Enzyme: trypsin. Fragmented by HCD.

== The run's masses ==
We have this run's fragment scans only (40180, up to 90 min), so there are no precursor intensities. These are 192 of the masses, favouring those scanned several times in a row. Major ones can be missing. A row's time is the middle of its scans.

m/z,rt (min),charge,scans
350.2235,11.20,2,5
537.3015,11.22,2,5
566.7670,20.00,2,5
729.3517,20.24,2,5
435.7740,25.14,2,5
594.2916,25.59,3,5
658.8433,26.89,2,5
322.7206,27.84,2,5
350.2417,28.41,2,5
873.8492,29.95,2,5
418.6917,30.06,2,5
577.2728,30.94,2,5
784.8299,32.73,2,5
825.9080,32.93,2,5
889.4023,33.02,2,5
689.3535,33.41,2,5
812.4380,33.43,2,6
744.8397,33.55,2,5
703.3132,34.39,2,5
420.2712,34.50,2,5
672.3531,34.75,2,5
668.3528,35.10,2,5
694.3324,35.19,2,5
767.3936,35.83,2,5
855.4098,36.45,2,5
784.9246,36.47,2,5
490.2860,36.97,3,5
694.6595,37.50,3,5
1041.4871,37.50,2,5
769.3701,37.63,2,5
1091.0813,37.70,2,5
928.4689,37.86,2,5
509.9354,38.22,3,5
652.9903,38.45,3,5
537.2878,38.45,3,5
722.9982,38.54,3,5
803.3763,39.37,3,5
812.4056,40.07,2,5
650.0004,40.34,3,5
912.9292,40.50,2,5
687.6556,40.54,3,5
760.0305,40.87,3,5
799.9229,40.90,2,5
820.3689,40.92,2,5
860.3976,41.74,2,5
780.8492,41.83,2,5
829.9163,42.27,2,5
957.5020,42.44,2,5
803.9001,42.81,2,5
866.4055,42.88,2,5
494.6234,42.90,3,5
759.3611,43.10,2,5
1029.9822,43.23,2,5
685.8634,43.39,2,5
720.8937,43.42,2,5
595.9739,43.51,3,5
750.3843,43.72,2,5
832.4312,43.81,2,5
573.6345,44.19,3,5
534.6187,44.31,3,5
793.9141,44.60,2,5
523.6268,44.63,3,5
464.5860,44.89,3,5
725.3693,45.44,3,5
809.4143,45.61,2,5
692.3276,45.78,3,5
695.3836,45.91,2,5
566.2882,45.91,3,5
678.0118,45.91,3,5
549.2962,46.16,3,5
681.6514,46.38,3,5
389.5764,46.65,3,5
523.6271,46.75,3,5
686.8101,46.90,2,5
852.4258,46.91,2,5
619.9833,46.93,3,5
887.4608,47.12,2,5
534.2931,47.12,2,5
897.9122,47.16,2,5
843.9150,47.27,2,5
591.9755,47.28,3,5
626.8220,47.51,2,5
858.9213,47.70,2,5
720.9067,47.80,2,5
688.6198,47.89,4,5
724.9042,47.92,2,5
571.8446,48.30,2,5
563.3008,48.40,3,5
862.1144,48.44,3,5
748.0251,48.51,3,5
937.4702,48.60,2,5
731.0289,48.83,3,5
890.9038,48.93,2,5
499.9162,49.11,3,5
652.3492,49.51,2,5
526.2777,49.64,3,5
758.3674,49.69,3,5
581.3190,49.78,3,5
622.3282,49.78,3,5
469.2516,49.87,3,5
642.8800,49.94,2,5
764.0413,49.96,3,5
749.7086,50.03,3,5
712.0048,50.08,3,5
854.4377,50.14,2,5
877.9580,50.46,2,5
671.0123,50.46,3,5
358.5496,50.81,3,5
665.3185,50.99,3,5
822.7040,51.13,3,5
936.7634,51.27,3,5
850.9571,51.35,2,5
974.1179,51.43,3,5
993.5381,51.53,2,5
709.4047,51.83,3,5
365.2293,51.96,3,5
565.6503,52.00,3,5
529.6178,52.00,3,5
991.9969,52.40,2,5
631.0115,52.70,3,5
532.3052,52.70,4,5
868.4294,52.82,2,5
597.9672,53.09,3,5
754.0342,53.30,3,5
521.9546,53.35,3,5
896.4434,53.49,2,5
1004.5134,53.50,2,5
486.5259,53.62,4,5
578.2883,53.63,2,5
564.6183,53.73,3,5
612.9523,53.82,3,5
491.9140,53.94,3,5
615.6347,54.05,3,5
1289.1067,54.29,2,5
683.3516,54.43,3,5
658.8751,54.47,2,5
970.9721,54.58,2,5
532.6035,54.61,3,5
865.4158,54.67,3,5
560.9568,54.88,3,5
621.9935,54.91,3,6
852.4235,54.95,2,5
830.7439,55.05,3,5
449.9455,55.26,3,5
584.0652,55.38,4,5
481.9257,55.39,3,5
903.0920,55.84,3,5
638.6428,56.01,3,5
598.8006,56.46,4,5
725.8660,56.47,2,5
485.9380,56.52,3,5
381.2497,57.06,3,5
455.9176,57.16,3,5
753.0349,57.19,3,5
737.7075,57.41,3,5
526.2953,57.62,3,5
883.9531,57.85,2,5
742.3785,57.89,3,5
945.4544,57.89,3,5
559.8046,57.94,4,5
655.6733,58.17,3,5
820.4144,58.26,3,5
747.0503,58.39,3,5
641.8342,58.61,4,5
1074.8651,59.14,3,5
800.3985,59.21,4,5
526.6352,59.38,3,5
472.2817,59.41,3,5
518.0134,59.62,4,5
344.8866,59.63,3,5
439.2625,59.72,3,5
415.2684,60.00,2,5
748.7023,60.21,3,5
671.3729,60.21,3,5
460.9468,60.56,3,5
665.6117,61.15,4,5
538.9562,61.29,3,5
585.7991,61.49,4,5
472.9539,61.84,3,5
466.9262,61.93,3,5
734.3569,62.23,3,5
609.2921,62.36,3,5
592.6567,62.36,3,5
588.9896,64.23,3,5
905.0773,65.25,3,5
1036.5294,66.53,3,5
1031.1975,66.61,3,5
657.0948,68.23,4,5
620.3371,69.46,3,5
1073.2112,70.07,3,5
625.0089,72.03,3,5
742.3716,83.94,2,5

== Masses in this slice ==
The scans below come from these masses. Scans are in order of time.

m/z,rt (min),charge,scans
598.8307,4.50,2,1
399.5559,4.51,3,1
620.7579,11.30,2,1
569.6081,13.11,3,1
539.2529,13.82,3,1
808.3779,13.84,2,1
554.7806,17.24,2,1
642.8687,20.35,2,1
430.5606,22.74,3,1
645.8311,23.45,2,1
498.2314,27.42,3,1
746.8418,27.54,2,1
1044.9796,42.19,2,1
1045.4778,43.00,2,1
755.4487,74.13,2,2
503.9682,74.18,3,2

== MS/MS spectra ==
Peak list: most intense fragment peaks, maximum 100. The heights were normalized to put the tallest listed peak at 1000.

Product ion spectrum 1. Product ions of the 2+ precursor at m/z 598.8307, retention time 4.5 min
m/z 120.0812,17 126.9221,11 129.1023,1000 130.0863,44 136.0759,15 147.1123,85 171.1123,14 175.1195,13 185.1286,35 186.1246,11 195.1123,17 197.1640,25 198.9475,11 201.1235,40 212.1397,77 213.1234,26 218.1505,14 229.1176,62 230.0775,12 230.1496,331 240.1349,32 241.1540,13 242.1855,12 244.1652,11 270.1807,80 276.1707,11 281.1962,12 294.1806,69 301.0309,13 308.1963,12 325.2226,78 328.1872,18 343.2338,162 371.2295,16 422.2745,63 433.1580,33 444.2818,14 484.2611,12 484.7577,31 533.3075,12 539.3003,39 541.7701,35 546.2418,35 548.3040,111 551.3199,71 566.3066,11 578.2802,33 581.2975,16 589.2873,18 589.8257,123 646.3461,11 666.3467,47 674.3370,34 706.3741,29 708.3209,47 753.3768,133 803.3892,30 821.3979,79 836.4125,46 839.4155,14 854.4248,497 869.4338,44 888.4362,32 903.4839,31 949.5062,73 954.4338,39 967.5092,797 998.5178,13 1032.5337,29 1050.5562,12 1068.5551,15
Suggested sequence: TKLTSDEKFK (confidence 0.99)
Fragment assignments:
- 147.1123: y1
- 294.1806: y2
- 422.2745: y3
- 551.3199: y4
- 666.3467: y5
- 753.3768: y6
- 854.4248: y7
- 967.5092: y8
- 484.2611: y8²⁺
- 548.3040: y9²⁺
- 230.1496: b2
- 343.2338: b3
- 444.2818: b4
- 646.3461: b6
- 903.4839: b8
- 1050.5562: b9
- 129.1023: y1-H2O
- 130.0863: y1-NH3
- 276.1707: y2-H2O
- 533.3075: y4-H2O
- 836.4125: y7-H2O
- 949.5062: y8-H2O
- 539.3003: y9-H2O²⁺
- 212.1397: b2-H2O
- 213.1234: b2-NH3
- 325.2226: b3-H2O
- 1032.5337: b9-H2O
- 589.8257: prec-H2O²⁺
- 242.1855: internal KL
- 433.1580: internal TSDE
- 120.0812: F immonium

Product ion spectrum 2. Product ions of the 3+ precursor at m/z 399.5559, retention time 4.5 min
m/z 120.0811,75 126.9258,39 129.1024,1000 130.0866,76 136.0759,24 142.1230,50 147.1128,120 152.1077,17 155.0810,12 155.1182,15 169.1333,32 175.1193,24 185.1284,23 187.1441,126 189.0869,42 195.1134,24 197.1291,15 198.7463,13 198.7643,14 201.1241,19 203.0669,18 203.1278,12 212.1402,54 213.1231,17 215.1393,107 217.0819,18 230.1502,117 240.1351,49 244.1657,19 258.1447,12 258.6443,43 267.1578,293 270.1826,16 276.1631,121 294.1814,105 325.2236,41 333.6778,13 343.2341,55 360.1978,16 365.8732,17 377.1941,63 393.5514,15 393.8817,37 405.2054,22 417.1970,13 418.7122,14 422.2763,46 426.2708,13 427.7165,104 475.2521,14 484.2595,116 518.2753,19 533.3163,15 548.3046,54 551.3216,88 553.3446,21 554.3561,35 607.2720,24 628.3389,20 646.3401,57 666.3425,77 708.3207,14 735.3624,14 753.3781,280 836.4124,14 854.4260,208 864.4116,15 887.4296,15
Same neutral mass as scan 1, in a different charge state and at about the same time. The peaks in common include that scan's y2, y3, y4, y5, y6, y7, y8²⁺ and y9²⁺.
Suggested sequence: TKLTSDEKFK (confidence 0.99)
Fragment assignments:
- 147.1128: y1
- 294.1814: y2
- 422.2763: y3
- 551.3216: y4
- 276.1631: y4²⁺
- 666.3425: y5
- 333.6778: y5²⁺
- 753.3781: y6
- 377.1941: y6²⁺
- 854.4260: y7
- 427.7165: y7²⁺
- 484.2595: y8²⁺
- 548.3046: y9²⁺
- 365.8732: y9³⁺
- 230.1502: b2
- 343.2341: b3
- 646.3401: b6
- 129.1024: y1-H2O
- 130.0866: y1-NH3
- 203.1278: y3-NH3²⁺
- 267.1578: y4-H2O²⁺
- 735.3624: y6-H2O
- 836.4124: y7-H2O
- 418.7122: y7-H2O²⁺
- 475.2521: y8-H2O²⁺
- 212.1402: b2-H2O
- 213.1231: b2-NH3
- 325.2236: b3-H2O
- 426.2708: b4-H2O
- 393.5514: prec-H2O³⁺
- 393.8817: prec-NH3³⁺
- 187.1441: internal LT-CO
- 189.0869: internal TS
- 197.1291: internal LT-H2O
- 203.0669: internal SD
- 215.1393: internal LT
- 240.1351: internal EK-H2O
- 258.1447: internal EK
- 417.1970: internal LTSD
- 120.0811: F immonium

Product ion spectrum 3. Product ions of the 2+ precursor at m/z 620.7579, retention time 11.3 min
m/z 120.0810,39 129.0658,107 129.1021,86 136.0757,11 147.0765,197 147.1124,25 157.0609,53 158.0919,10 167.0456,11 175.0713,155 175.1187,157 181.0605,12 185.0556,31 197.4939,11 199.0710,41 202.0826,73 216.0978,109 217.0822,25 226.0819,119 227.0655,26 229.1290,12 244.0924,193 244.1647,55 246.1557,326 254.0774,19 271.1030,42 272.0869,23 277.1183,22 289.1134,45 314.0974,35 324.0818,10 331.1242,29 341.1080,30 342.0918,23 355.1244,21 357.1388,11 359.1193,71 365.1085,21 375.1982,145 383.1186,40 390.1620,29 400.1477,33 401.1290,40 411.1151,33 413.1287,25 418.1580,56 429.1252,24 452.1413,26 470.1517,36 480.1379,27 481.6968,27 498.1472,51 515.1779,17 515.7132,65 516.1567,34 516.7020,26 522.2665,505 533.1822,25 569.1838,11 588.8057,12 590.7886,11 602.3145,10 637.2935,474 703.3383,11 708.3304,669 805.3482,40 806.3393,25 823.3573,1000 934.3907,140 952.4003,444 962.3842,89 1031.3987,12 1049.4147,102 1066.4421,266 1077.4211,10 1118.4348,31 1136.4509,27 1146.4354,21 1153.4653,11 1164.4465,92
Suggested sequence: no peptide assigned

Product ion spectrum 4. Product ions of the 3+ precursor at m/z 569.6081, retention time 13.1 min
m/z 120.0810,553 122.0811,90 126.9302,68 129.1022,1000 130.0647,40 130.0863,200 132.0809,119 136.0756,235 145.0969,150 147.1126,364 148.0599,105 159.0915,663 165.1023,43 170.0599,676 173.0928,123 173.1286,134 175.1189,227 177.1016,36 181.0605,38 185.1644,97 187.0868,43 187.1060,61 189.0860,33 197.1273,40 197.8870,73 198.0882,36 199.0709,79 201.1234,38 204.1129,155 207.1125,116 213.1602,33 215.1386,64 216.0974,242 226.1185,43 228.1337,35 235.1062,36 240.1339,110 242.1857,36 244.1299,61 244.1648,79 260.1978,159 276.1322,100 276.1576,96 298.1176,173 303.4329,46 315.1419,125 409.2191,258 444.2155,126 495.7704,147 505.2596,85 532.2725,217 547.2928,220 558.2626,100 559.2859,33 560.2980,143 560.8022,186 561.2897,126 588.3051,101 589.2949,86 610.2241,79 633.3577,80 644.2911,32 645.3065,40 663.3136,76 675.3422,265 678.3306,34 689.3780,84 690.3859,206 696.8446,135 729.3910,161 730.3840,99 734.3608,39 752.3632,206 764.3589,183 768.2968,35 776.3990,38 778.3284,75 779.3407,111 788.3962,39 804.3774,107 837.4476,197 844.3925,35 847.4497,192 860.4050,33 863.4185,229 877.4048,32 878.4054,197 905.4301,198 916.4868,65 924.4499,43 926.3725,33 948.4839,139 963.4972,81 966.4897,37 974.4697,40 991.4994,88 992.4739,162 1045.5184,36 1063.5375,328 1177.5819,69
Suggested sequence: WQSQNPEGFKTQKE (confidence 0.99)
Fragment assignments:
- 148.0599: y1
- 276.1576: y2
- 505.2596: y4
- 633.3577: y5
- 837.4476: y7
- 966.4897: y8
- 1063.5375: y9
- 532.2725: y9²⁺
- 1177.5819: y10
- 589.2949: y10²⁺
- 696.8446: y12²⁺
- 315.1419: b2
- 244.1299: y4-H2O²⁺
- 948.4839: y8-H2O
- 1045.5184: y9-H2O
- 752.3632: y13-NH3²⁺
- 298.1176: b2-NH3
- 559.2859: internal PEGFK
- 120.0810: F immonium
- 159.0915: W immonium

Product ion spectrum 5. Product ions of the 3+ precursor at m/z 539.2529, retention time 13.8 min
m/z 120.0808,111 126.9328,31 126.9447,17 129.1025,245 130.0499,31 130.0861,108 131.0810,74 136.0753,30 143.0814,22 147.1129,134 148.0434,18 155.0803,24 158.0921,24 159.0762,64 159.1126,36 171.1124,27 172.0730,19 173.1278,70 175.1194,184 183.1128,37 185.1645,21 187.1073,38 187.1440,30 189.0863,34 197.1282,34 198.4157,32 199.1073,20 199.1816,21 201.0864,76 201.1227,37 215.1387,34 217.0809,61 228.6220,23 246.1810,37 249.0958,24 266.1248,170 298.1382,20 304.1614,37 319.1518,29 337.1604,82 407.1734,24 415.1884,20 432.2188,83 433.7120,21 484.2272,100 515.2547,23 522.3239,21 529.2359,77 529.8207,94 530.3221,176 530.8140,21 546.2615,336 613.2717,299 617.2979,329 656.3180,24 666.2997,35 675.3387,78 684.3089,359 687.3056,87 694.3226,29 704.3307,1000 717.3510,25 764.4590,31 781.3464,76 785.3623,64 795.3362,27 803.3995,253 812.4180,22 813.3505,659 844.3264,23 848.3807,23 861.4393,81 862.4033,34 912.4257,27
Suggested sequence: HQAFEAEVSANQER (confidence 0.99)
Fragment assignments:
- 175.1194: y1
- 304.1614: y2
- 432.2188: y3
- 546.2615: y4
- 617.2979: y5
- 704.3307: y6
- 803.3995: y7
- 266.1248: b2
- 337.1604: b3
- 484.2272: b4
- 613.2717: b5
- 684.3089: b6
- 813.3505: b7
- 912.4257: b8
- 158.0921: y1-NH3
- 415.1884: y3-NH3
- 529.2359: y4-NH3
- 687.3056: y6-NH3
- 249.0958: b2-NH3
- 319.1518: b3-H2O
- 298.1382: b5-H2O²⁺
- 666.2997: b6-H2O
- 795.3362: b7-H2O
- 656.3180: a6
- 131.0810: internal SA-CO
- 159.0762: internal SA
- 159.1126: internal VS-CO
- 187.1073: internal VS
- 201.0864: internal EA
- 120.0808: F immonium

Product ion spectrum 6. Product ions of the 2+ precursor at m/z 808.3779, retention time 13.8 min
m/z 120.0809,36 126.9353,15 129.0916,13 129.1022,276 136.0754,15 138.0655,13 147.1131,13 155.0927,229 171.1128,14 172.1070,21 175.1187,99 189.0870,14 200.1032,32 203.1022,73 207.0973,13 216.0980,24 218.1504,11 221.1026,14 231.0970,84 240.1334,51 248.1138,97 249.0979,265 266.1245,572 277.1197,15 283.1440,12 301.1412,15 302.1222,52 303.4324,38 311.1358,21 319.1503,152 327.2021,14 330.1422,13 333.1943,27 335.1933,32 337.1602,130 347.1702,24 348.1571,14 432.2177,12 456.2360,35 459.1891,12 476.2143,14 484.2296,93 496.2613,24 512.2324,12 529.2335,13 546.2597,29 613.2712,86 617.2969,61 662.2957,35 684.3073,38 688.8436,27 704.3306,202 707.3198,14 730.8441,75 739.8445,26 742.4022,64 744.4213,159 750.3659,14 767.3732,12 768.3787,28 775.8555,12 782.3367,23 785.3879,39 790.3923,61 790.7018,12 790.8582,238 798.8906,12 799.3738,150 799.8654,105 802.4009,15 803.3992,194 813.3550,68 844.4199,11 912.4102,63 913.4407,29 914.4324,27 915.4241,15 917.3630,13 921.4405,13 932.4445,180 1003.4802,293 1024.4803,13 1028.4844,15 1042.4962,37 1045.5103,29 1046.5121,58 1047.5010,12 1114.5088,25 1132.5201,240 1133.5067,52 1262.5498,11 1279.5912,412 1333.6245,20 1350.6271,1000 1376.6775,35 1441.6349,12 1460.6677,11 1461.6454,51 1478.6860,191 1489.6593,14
Same neutral mass as scan 5, at another charge and at about the same time. The peaks in common include scan 5's b7, b8, y1, y3, y4, y5, y6 and y7.
Suggested sequence: HQAFEAEVSANQER (confidence 0.99)
Fragment assignments:
- 175.1187: y1
- 432.2177: y3
- 546.2597: y4
- 617.2969: y5
- 704.3306: y6
- 803.3992: y7
- 932.4445: y8
- 1003.4802: y9
- 1132.5201: y10
- 1279.5912: y11
- 1350.6271: y12
- 1478.6860: y13
- 739.8445: y13²⁺
- 266.1245: b2
- 337.1602: b3
- 484.2296: b4
- 613.2712: b5
- 684.3073: b6
- 813.3550: b7
- 912.4102: b8
- 1441.6349: b13
- 529.2335: y4-NH3
- 785.3879: y7-H2O
- 914.4324: y8-H2O
- 915.4241: y8-NH3
- 1114.5088: y10-H2O
- 1262.5498: y11-NH3
- 1460.6677: y13-H2O
- 1461.6454: y13-NH3
- 730.8441: y13-H2O²⁺
- 248.1138: b2-H2O
- 249.0979: b2-NH3
- 319.1503: b3-H2O
- 456.2360: a4
- 799.3738: prec-H2O²⁺
- 799.8654: prec-NH3²⁺
- 172.1070: internal QA-CO
- 200.1032: internal QA
- 277.1197: internal FE
- 330.1422: internal AFE-H2O
- 347.1702: internal QAF
- 348.1571: internal AFE
- 476.2143: internal QAFE
- 120.0809: F immonium

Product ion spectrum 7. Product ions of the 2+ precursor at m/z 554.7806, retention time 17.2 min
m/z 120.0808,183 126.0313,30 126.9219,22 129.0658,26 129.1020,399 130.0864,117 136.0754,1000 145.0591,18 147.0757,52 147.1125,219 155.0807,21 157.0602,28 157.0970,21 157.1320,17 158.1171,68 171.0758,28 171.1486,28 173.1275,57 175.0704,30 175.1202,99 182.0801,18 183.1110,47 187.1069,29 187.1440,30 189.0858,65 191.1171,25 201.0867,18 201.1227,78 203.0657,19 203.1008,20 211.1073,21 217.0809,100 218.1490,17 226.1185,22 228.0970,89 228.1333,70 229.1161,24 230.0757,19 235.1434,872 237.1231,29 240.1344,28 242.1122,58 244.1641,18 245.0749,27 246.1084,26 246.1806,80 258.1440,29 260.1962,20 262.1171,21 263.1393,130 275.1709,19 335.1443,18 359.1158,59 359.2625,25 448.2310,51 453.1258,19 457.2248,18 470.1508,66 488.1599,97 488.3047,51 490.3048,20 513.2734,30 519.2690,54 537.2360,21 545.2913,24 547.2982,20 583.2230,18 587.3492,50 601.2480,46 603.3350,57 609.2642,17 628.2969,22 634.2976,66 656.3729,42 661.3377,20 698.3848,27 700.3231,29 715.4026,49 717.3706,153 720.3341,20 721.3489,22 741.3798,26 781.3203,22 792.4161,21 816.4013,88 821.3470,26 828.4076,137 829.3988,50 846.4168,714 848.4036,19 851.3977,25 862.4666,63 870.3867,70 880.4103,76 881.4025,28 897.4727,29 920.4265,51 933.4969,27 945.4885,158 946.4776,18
Suggested sequence: YVENDEIVK (confidence 0.99)
Fragment assignments:
- 147.1125: y1
- 246.1806: y2
- 359.2625: y3
- 488.3047: y4
- 603.3350: y5
- 717.3706: y6
- 846.4168: y7
- 945.4885: y8
- 263.1393: b2
- 129.1020: y1-H2O
- 130.0864: y1-NH3
- 828.4076: y7-H2O
- 829.3988: y7-NH3
- 235.1434: a2
- 201.1227: internal VE-CO
- 211.1073: internal VE-H2O
- 217.0809: internal DE-CO
- 229.1161: internal VE
- 230.0757: internal ND
- 245.0749: internal DE
- 359.1158: internal END
- 457.2248: internal DEIV
- 488.1599: internal ENDE
- 136.0754: Y immonium

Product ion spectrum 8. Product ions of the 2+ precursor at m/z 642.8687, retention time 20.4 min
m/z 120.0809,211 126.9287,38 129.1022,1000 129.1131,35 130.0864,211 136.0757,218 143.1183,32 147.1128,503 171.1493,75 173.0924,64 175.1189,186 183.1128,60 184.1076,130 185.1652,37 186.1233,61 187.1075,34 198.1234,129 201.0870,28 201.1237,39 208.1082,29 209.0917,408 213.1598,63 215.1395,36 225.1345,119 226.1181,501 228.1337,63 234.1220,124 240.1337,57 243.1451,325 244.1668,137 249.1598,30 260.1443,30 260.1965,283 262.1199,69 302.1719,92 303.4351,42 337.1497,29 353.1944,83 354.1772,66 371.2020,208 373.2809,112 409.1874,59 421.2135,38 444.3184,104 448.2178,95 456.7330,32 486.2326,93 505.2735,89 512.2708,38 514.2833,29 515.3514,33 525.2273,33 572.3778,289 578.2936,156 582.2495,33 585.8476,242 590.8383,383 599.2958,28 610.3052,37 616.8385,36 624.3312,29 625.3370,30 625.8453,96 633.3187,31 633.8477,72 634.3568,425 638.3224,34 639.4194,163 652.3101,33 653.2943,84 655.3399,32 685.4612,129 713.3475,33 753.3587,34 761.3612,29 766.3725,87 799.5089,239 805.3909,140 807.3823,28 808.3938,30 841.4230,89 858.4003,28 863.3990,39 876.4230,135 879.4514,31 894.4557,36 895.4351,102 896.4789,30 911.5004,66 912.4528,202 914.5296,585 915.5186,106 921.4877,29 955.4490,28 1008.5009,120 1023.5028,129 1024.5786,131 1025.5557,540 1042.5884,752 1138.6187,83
Suggested sequence: NKQDNLGAALIK (confidence 0.99)
Fragment assignments:
- 147.1128: y1
- 260.1965: y2
- 373.2809: y3
- 444.3184: y4
- 515.3514: y5
- 572.3778: y6
- 685.4612: y7
- 799.5089: y8
- 914.5296: y9
- 1042.5884: y10
- 585.8476: y11²⁺
- 243.1451: b2
- 371.2020: b3
- 486.2326: b4
- 713.3475: b6
- 841.4230: b8
- 421.2135: b8²⁺
- 912.4528: b9
- 456.7330: b9²⁺
- 1138.6187: b11
- 129.1022: y1-H2O
- 130.0864: y1-NH3
- 1024.5786: y10-H2O
- 225.1345: b2-H2O
- 226.1181: b2-NH3
- 353.1944: b3-H2O
- 354.1772: b3-NH3
- 753.3587: b7-NH3
- 894.4557: b9-H2O
- 895.4351: b9-NH3
- 448.2178: b9-NH3²⁺
- 1008.5009: b10-NH3
- 634.3568: prec-NH3²⁺
- 228.1337: internal NL

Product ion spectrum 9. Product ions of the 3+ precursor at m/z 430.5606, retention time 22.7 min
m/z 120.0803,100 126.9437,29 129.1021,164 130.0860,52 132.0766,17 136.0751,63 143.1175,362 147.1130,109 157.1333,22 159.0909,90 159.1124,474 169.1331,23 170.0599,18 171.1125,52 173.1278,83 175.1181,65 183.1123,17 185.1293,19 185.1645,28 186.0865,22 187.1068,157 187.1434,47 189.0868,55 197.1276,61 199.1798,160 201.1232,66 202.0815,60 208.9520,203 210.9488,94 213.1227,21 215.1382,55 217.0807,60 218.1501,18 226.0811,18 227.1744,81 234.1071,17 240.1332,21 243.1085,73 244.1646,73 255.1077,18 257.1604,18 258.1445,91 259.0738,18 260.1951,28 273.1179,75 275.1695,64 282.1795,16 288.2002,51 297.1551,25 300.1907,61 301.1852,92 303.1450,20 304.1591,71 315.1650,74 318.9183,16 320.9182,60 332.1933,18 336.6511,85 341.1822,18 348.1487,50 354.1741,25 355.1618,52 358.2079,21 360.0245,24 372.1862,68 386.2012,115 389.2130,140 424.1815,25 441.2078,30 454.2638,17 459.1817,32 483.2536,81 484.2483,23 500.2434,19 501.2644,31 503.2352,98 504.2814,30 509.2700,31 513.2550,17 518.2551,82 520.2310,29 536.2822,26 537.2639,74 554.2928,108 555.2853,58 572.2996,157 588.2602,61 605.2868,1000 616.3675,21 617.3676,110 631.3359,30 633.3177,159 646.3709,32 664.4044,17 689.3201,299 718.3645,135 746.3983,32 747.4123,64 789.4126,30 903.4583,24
Suggested sequence: SVLSNAISENQK (confidence 0.99)
Fragment assignments:
- 147.1130: y1
- 275.1695: y2
- 389.2130: y3
- 518.2551: y4
- 605.2868: y5
- 303.1450: y5²⁺
- 718.3645: y6
- 789.4126: y7
- 903.4583: y8
- 187.1068: b2
- 300.1907: b3
- 501.2644: b5
- 572.2996: b6
- 129.1021: y1-H2O
- 130.0860: y1-NH3
- 257.1604: y2-H2O
- 258.1445: y2-NH3
- 372.1862: y3-NH3
- 500.2434: y4-H2O
- 588.2602: y5-NH3
- 386.2012: y7-H2O²⁺
- 282.1795: b3-H2O
- 483.2536: b5-H2O
- 484.2483: b5-NH3
- 554.2928: b6-H2O
- 555.2853: b6-NH3
- 159.1124: a2
- 157.1333: internal AI-CO
- 173.1278: internal LS-CO
- 183.1123: internal LS-H2O
- 185.1293: internal AI
- 186.0865: internal NA
- 189.0868: internal SE-CO
- 201.1232: internal LS
- 202.0815: internal SN
- 217.0807: internal SE
- 243.1085: internal NQ
- 255.1077: internal SNA-H2O
- 273.1179: internal SNA
- 297.1551: internal LSN-H2O
- 315.1650: internal LSN
- 459.1817: internal SENQ

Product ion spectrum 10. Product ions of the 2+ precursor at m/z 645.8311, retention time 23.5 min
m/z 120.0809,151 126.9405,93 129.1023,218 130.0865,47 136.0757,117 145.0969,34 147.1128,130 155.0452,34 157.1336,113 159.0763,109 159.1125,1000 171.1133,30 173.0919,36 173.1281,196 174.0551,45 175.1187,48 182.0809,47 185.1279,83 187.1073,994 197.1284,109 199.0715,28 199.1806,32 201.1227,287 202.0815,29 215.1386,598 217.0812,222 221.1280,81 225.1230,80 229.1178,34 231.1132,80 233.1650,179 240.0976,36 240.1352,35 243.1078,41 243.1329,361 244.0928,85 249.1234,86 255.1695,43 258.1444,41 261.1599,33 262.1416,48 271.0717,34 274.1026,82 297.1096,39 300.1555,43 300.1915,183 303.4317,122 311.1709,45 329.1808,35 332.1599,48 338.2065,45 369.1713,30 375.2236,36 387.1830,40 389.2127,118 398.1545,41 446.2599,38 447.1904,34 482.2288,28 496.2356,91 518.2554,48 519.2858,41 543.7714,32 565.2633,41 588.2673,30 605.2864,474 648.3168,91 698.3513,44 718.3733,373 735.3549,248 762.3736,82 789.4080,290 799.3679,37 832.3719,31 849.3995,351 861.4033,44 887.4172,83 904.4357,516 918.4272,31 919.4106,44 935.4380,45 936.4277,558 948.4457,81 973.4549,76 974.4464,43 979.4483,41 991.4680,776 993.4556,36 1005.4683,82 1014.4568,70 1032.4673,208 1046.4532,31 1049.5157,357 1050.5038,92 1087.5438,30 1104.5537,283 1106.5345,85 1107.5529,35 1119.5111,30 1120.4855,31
Against scan 9, the neutral mass is about 0.99 Da heavier. Shared peaks include that scan's b2, b3, y1, y3, y4, y5, y6 and y7. Shifted by that mass: scan 9's y8 to 904.4357.
Suggested sequence: SVLSN(deam)AISENQK (confidence 0.99)
Fragment assignments:
- 147.1128: y1
- 389.2127: y3
- 518.2554: y4
- 605.2864: y5
- 718.3733: y6
- 789.4080: y7
- 904.4357: y8
- 991.4680: y9
- 496.2356: y9²⁺
- 1104.5537: y10
- 187.1073: b2
- 300.1915: b3
- 129.1023: y1-H2O
- 130.0865: y1-NH3
- 258.1444: y2-NH3
- 588.2673: y5-NH3
- 887.4172: y8-NH3
- 973.4549: y9-H2O
- 974.4464: y9-NH3
- 543.7714: y10-H2O²⁺
- 159.1125: a2
- 157.1336: internal AI-CO
- 173.1281: internal LS-CO
- 185.1279: internal AI
- 199.0715: internal SE-H2O
- 201.1227: internal LS
- 217.0812: internal SE
- 243.1078: internal NQ
- 244.0928: internal EN
- 274.1026: internal SN(deam)A
- 300.1555: internal N(deam)AI

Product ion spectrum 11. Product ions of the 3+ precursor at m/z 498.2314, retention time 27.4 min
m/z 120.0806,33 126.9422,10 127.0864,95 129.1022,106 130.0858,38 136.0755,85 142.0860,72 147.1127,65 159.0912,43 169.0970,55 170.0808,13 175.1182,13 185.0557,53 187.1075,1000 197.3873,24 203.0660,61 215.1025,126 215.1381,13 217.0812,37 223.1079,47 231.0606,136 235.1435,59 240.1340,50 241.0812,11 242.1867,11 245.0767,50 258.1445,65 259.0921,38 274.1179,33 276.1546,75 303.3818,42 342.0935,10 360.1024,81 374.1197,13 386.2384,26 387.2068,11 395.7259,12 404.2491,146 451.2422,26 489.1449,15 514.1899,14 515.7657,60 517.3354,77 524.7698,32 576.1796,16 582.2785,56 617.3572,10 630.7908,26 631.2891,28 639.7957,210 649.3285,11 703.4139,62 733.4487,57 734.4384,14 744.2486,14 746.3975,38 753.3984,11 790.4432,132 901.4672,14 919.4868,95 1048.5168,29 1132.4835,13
Suggested sequence: DVDDEESWIKEK (confidence 0.99)
Fragment assignments:
- 147.1127: y1
- 276.1546: y2
- 404.2491: y3
- 517.3354: y4
- 703.4139: y5
- 790.4432: y6
- 395.7259: y6²⁺
- 919.4868: y7
- 524.7698: y8²⁺
- 582.2785: y9²⁺
- 639.7957: y10²⁺
- 215.1025: b2
- 129.1022: y1-H2O
- 130.0858: y1-NH3
- 258.1445: y2-H2O
- 386.2384: y3-H2O
- 901.4672: y7-H2O
- 451.2422: y7-H2O²⁺
- 515.7657: y8-H2O²⁺
- 630.7908: y10-H2O²⁺
- 631.2891: y10-NH3²⁺
- 187.1075: a2
- 203.0660: internal DD-CO
- 217.0812: internal ES
- 231.0606: internal DD
- 241.0812: internal EE-H2O
- 242.1867: internal IK
- 245.0767: internal DE
- 259.0921: internal EE
- 274.1179: internal SW
- 342.0935: internal DDE-H2O
- 360.1024: internal DDE
- 374.1197: internal DEE
- 489.1449: internal DDEE
- 159.0912: W immonium

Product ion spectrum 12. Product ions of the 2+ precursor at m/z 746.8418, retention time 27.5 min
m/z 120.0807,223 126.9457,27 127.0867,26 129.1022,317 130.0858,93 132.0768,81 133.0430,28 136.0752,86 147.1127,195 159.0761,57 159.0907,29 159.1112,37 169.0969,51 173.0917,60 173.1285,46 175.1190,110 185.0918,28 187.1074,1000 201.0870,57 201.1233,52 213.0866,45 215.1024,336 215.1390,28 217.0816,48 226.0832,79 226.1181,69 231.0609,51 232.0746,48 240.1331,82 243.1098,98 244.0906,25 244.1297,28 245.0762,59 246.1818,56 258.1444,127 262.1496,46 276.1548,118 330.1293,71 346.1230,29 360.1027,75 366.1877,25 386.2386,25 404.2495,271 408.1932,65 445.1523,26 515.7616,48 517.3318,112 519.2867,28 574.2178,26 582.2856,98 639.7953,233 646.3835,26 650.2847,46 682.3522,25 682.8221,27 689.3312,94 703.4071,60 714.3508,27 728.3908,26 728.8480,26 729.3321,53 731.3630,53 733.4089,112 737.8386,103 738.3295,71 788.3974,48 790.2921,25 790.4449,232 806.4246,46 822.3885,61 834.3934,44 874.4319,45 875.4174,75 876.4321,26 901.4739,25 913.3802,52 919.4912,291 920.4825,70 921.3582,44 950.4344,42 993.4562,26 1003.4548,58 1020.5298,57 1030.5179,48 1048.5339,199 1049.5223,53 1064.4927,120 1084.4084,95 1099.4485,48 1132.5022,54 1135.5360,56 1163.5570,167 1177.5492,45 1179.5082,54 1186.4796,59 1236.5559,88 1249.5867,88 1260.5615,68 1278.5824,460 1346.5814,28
Same neutral mass as scan 11, at another charge and at about the same time. The peaks in common include scan 11's y2, y3, y4, y5, y6, y7, y9²⁺ and y10²⁺.
Suggested sequence: DVDDEESWIKEK (confidence 0.99)
Fragment assignments:
- 147.1127: y1
- 276.1548: y2
- 404.2495: y3
- 517.3318: y4
- 703.4071: y5
- 790.4449: y6
- 919.4912: y7
- 1048.5339: y8
- 1163.5570: y9
- 582.2856: y9²⁺
- 1278.5824: y10
- 639.7953: y10²⁺
- 689.3312: y11²⁺
- 215.1024: b2
- 330.1293: b3
- 445.1523: b4
- 1346.5814: b11
- 129.1022: y1-H2O
- 130.0858: y1-NH3
- 258.1444: y2-H2O
- 386.2386: y3-H2O
- 901.4739: y7-H2O
- 1030.5179: y8-H2O
- 515.7616: y8-H2O²⁺
- 1260.5615: y10-H2O
- 187.1074: a2
- 737.8386: prec-H2O²⁺
- 738.3295: prec-NH3²⁺
- 217.0816: internal ES
- 231.0609: internal DD
- 245.0762: internal DE
- 346.1230: internal EES
- 360.1027: internal DDE
- 159.0907: W immonium

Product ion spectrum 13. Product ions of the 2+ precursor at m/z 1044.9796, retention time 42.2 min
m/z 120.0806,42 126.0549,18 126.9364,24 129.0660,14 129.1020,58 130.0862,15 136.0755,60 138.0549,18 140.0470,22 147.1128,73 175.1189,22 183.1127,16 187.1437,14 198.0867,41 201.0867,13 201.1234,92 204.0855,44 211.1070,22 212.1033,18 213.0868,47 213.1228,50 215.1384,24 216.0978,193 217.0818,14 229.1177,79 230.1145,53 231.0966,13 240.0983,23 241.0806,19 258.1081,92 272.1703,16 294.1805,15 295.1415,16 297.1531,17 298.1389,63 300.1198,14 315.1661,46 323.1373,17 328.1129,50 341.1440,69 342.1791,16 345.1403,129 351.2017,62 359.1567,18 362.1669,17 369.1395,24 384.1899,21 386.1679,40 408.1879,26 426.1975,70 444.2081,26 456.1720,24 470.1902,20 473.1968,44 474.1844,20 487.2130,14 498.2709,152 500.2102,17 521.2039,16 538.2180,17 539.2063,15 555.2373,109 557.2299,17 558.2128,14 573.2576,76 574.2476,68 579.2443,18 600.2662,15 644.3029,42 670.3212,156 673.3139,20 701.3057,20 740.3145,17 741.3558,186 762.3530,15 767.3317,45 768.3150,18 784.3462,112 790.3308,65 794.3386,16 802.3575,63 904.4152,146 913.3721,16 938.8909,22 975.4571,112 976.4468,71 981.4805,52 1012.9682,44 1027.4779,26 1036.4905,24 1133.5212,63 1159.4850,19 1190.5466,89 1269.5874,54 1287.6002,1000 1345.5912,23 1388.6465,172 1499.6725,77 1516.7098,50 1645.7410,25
Suggested sequence: EVSQEQTPGSAAYAGDFGFK (confidence 0.99)
Fragment assignments:
- 147.1128: y1
- 294.1805: y2
- 351.2017: y3
- 498.2709: y4
- 670.3212: y6
- 741.3558: y7
- 904.4152: y8
- 975.4571: y9
- 1133.5212: y11
- 1190.5466: y12
- 1287.6002: y13
- 644.3029: y13²⁺
- 1388.6465: y14
- 1516.7098: y15
- 1645.7410: y16
- 229.1177: b2
- 444.2081: b4
- 701.3057: b6
- 802.3575: b7
- 129.1020: y1-H2O
- 130.0862: y1-NH3
- 1269.5874: y13-H2O
- 1499.6725: y15-NH3
- 211.1070: b2-H2O
- 298.1389: b3-H2O
- 426.1975: b4-H2O
- 555.2373: b5-H2O
- 784.3462: b7-H2O
- 201.1234: a2
- 673.3139: a6
- 129.0660: internal AG
- 198.0867: internal SQ-H2O
- 212.1033: internal QT-H2O
- 216.0978: internal SQ
- 230.1145: internal QT
- 240.0983: internal QE-H2O
- 258.1081: internal QE
- 297.1531: internal VSQ-H2O
- 315.1661: internal VSQ
- 341.1440: internal EQT-H2O
- 345.1403: internal SQE
- 359.1567: internal EQT
- 384.1899: internal QTPG
- 386.1679: internal QEQ
- 473.1968: internal SQEQ
- 487.2130: internal QEQT
- 120.0806: F immonium
- 136.0755: Y immonium

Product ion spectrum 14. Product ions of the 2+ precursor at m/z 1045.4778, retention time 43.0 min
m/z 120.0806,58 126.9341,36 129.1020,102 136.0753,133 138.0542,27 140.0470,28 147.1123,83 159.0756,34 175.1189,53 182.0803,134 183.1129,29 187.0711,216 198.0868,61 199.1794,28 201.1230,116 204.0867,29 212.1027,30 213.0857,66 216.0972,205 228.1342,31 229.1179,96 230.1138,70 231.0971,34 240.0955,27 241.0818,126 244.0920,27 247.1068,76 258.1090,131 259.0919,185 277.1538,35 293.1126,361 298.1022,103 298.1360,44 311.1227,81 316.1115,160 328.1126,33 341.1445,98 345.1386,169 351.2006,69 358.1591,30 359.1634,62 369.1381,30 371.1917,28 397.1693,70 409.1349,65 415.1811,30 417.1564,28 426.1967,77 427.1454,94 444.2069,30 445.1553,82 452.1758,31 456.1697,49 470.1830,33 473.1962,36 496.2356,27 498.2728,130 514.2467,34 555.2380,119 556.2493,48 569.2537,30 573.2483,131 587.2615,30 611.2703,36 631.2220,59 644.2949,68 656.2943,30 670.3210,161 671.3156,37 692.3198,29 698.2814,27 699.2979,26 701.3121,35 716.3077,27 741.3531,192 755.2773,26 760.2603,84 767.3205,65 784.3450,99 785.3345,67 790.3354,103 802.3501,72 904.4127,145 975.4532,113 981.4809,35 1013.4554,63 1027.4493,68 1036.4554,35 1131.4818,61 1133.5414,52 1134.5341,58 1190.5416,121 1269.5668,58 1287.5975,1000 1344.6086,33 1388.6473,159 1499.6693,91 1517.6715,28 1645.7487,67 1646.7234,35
Suggested sequence: EVSQEQTPGSAAYAGDFGFK isolated at M+1 (confidence 0.99)
Fragment assignments:
- 147.1123: y1
- 351.2006: y3
- 498.2728: y4
- 670.3210: y6
- 741.3531: y7
- 904.4127: y8
- 975.4532: y9
- 1133.5414: y11
- 1190.5416: y12
- 1287.5975: y13
- 644.2949: y13²⁺
- 1388.6473: y14
- 1645.7487: y16
- 229.1179: b2
- 444.2069: b4
- 573.2483: b5
- 701.3121: b6
- 802.3501: b7
- 129.1020: y1-H2O
- 277.1538: y2-NH3
- 587.2615: y12-NH3²⁺
- 1269.5668: y13-H2O
- 1499.6693: y15-NH3
- 298.1360: b3-H2O
- 426.1967: b4-H2O
- 555.2380: b5-H2O
- 784.3450: b7-H2O
- 785.3345: b7-NH3
- 201.1230: a2
- 1036.4554: prec-NH3²⁺
- 159.0756: internal SA
- 198.0868: internal SQ-H2O
- 212.1027: internal QT-H2O
- 216.0972: internal SQ
- 230.1138: internal QT
- 240.0955: internal QE-H2O
- 244.0920: internal AGD
- 258.1090: internal QE
- 345.1386: internal SQE
- 473.1962: internal SQEQ
- 120.0806: F immonium
- 136.0753: Y immonium

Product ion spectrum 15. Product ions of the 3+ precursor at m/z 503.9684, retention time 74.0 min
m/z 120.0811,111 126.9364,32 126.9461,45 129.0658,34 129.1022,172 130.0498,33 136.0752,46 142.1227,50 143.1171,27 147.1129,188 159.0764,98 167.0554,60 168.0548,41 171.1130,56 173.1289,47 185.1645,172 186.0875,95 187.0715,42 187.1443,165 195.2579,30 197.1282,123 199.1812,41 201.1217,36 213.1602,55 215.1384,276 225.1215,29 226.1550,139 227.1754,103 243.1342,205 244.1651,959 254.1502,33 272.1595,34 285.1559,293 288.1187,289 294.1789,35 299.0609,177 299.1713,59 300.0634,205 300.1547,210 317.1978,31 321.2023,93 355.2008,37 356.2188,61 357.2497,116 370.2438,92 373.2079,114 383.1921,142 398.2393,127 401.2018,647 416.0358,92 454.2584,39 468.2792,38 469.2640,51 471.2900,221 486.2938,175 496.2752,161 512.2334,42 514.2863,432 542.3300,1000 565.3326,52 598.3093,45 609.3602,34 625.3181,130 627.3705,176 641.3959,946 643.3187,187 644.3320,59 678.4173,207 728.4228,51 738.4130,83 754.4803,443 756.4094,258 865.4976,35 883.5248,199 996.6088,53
Suggested sequence: ITGEILEIVANLPK (confidence 0.99)
Fragment assignments:
- 147.1129: y1
- 244.1651: y2
- 357.2497: y3
- 471.2900: y4
- 542.3300: y5
- 641.3959: y6
- 321.2023: y6²⁺
- 754.4803: y7
- 883.5248: y8
- 996.6088: y9
- 215.1384: b2
- 272.1595: b3
- 401.2018: b4
- 514.2863: b5
- 627.3705: b6
- 756.4094: b7
- 129.1022: y1-H2O
- 226.1550: y2-H2O
- 197.1282: b2-H2O
- 254.1502: b3-H2O
- 383.1921: b4-H2O
- 496.2752: b5-H2O
- 609.3602: b6-H2O
- 187.1443: a2
- 373.2079: a4
- 486.2938: a5
- 728.4228: a7
- 143.1171: internal VA-CO
- 159.0764: internal TG
- 171.1130: internal VA
- 185.1645: internal IV-CO
- 186.0875: internal AN
- 187.0715: internal GE
- 199.1812: internal IL-CO
- 213.1602: internal IV
- 225.1215: internal EI-H2O
- 227.1754: internal IL
- 243.1342: internal EI
- 285.1559: internal VAN
- 288.1187: internal TGE
- 299.1713: internal ANL
- 300.1547: internal GEI
- 356.2188: internal EIL
- 398.2393: internal IVAN

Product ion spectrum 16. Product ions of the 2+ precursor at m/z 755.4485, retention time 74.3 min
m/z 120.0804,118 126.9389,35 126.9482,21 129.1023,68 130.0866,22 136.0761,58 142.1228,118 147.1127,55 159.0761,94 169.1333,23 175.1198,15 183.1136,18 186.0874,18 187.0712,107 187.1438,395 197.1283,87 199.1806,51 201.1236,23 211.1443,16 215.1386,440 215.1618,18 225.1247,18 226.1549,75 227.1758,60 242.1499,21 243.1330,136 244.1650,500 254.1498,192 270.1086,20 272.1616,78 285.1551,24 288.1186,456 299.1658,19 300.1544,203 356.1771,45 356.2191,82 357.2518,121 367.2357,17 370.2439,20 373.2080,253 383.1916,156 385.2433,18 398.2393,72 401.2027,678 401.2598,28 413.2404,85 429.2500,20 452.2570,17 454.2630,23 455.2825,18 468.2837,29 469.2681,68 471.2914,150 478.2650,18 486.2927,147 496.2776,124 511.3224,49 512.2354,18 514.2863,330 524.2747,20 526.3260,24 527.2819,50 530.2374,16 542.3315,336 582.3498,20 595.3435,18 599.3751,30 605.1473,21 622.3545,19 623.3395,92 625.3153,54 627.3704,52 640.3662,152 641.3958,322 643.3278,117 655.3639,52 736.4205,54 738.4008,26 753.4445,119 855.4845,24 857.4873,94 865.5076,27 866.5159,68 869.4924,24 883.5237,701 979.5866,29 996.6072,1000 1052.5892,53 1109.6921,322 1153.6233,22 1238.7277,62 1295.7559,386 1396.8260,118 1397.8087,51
The same neutral mass as scan 15, at another charge and at about the same time. The peaks in common include that scan's y1, y2, y3, y4, y5, y6, y8 and y9.
Suggested sequence: ITGEILEIVANLPK (confidence 0.99)
Fragment assignments:
- 147.1127: y1
- 244.1650: y2
- 357.2518: y3
- 471.2914: y4
- 542.3315: y5
- 641.3958: y6
- 883.5237: y8
- 996.6072: y9
- 1109.6921: y10
- 1238.7277: y11
- 1295.7559: y12
- 215.1386: b2
- 272.1616: b3
- 401.2027: b4
- 514.2863: b5
- 627.3704: b6
- 869.4924: b8
- 129.1023: y1-H2O
- 130.0866: y1-NH3
- 226.1549: y2-H2O
- 454.2630: y4-NH3
- 865.5076: y8-H2O
- 979.5866: y9-NH3
- 197.1283: b2-H2O
- 254.1498: b3-H2O
- 383.1916: b4-H2O
- 496.2776: b5-H2O
- 738.4008: b7-H2O
- 187.1438: a2
- 373.2080: a4
- 486.2927: a5
- 599.3751: a6
- 159.0761: internal TG
- 186.0874: internal AN
- 187.0712: internal GE
- 199.1806: internal IL-CO
- 211.1443: internal LP
- 225.1247: internal EI-H2O
- 227.1758: internal IL
- 243.1330: internal EI
- 270.1086: internal TGE-H2O
- 285.1551: internal VAN
- 288.1186: internal TGE
- 300.1544: internal GEI
- 356.2191: internal EIL
- 398.2393: internal IVAN
- 413.2404: internal GEIL
- 455.2825: internal LEIV

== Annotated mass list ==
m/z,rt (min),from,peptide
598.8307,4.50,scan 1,TKLTSDEKFK
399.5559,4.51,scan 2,TKLTSDEKFK
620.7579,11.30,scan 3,unknown
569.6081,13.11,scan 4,WQSQNPEGFKTQKE
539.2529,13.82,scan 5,HQAFEAEVSANQER
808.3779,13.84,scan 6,HQAFEAEVSANQER
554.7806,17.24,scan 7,YVENDEIVK
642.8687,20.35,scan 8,NKQDNLGAALIK
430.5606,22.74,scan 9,SVLSNAISENQK
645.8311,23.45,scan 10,SVLSN(deam)AISENQK
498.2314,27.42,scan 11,DVDDEESWIKEK
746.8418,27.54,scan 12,DVDDEESWIKEK
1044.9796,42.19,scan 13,EVSQEQTPGSAAYAGDFGFK
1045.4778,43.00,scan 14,EVSQEQTPGSAAYAGDFGFK isolated at M+1
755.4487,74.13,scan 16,ITGEILEIVANLPK
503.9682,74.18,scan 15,ITGEILEIVANLPK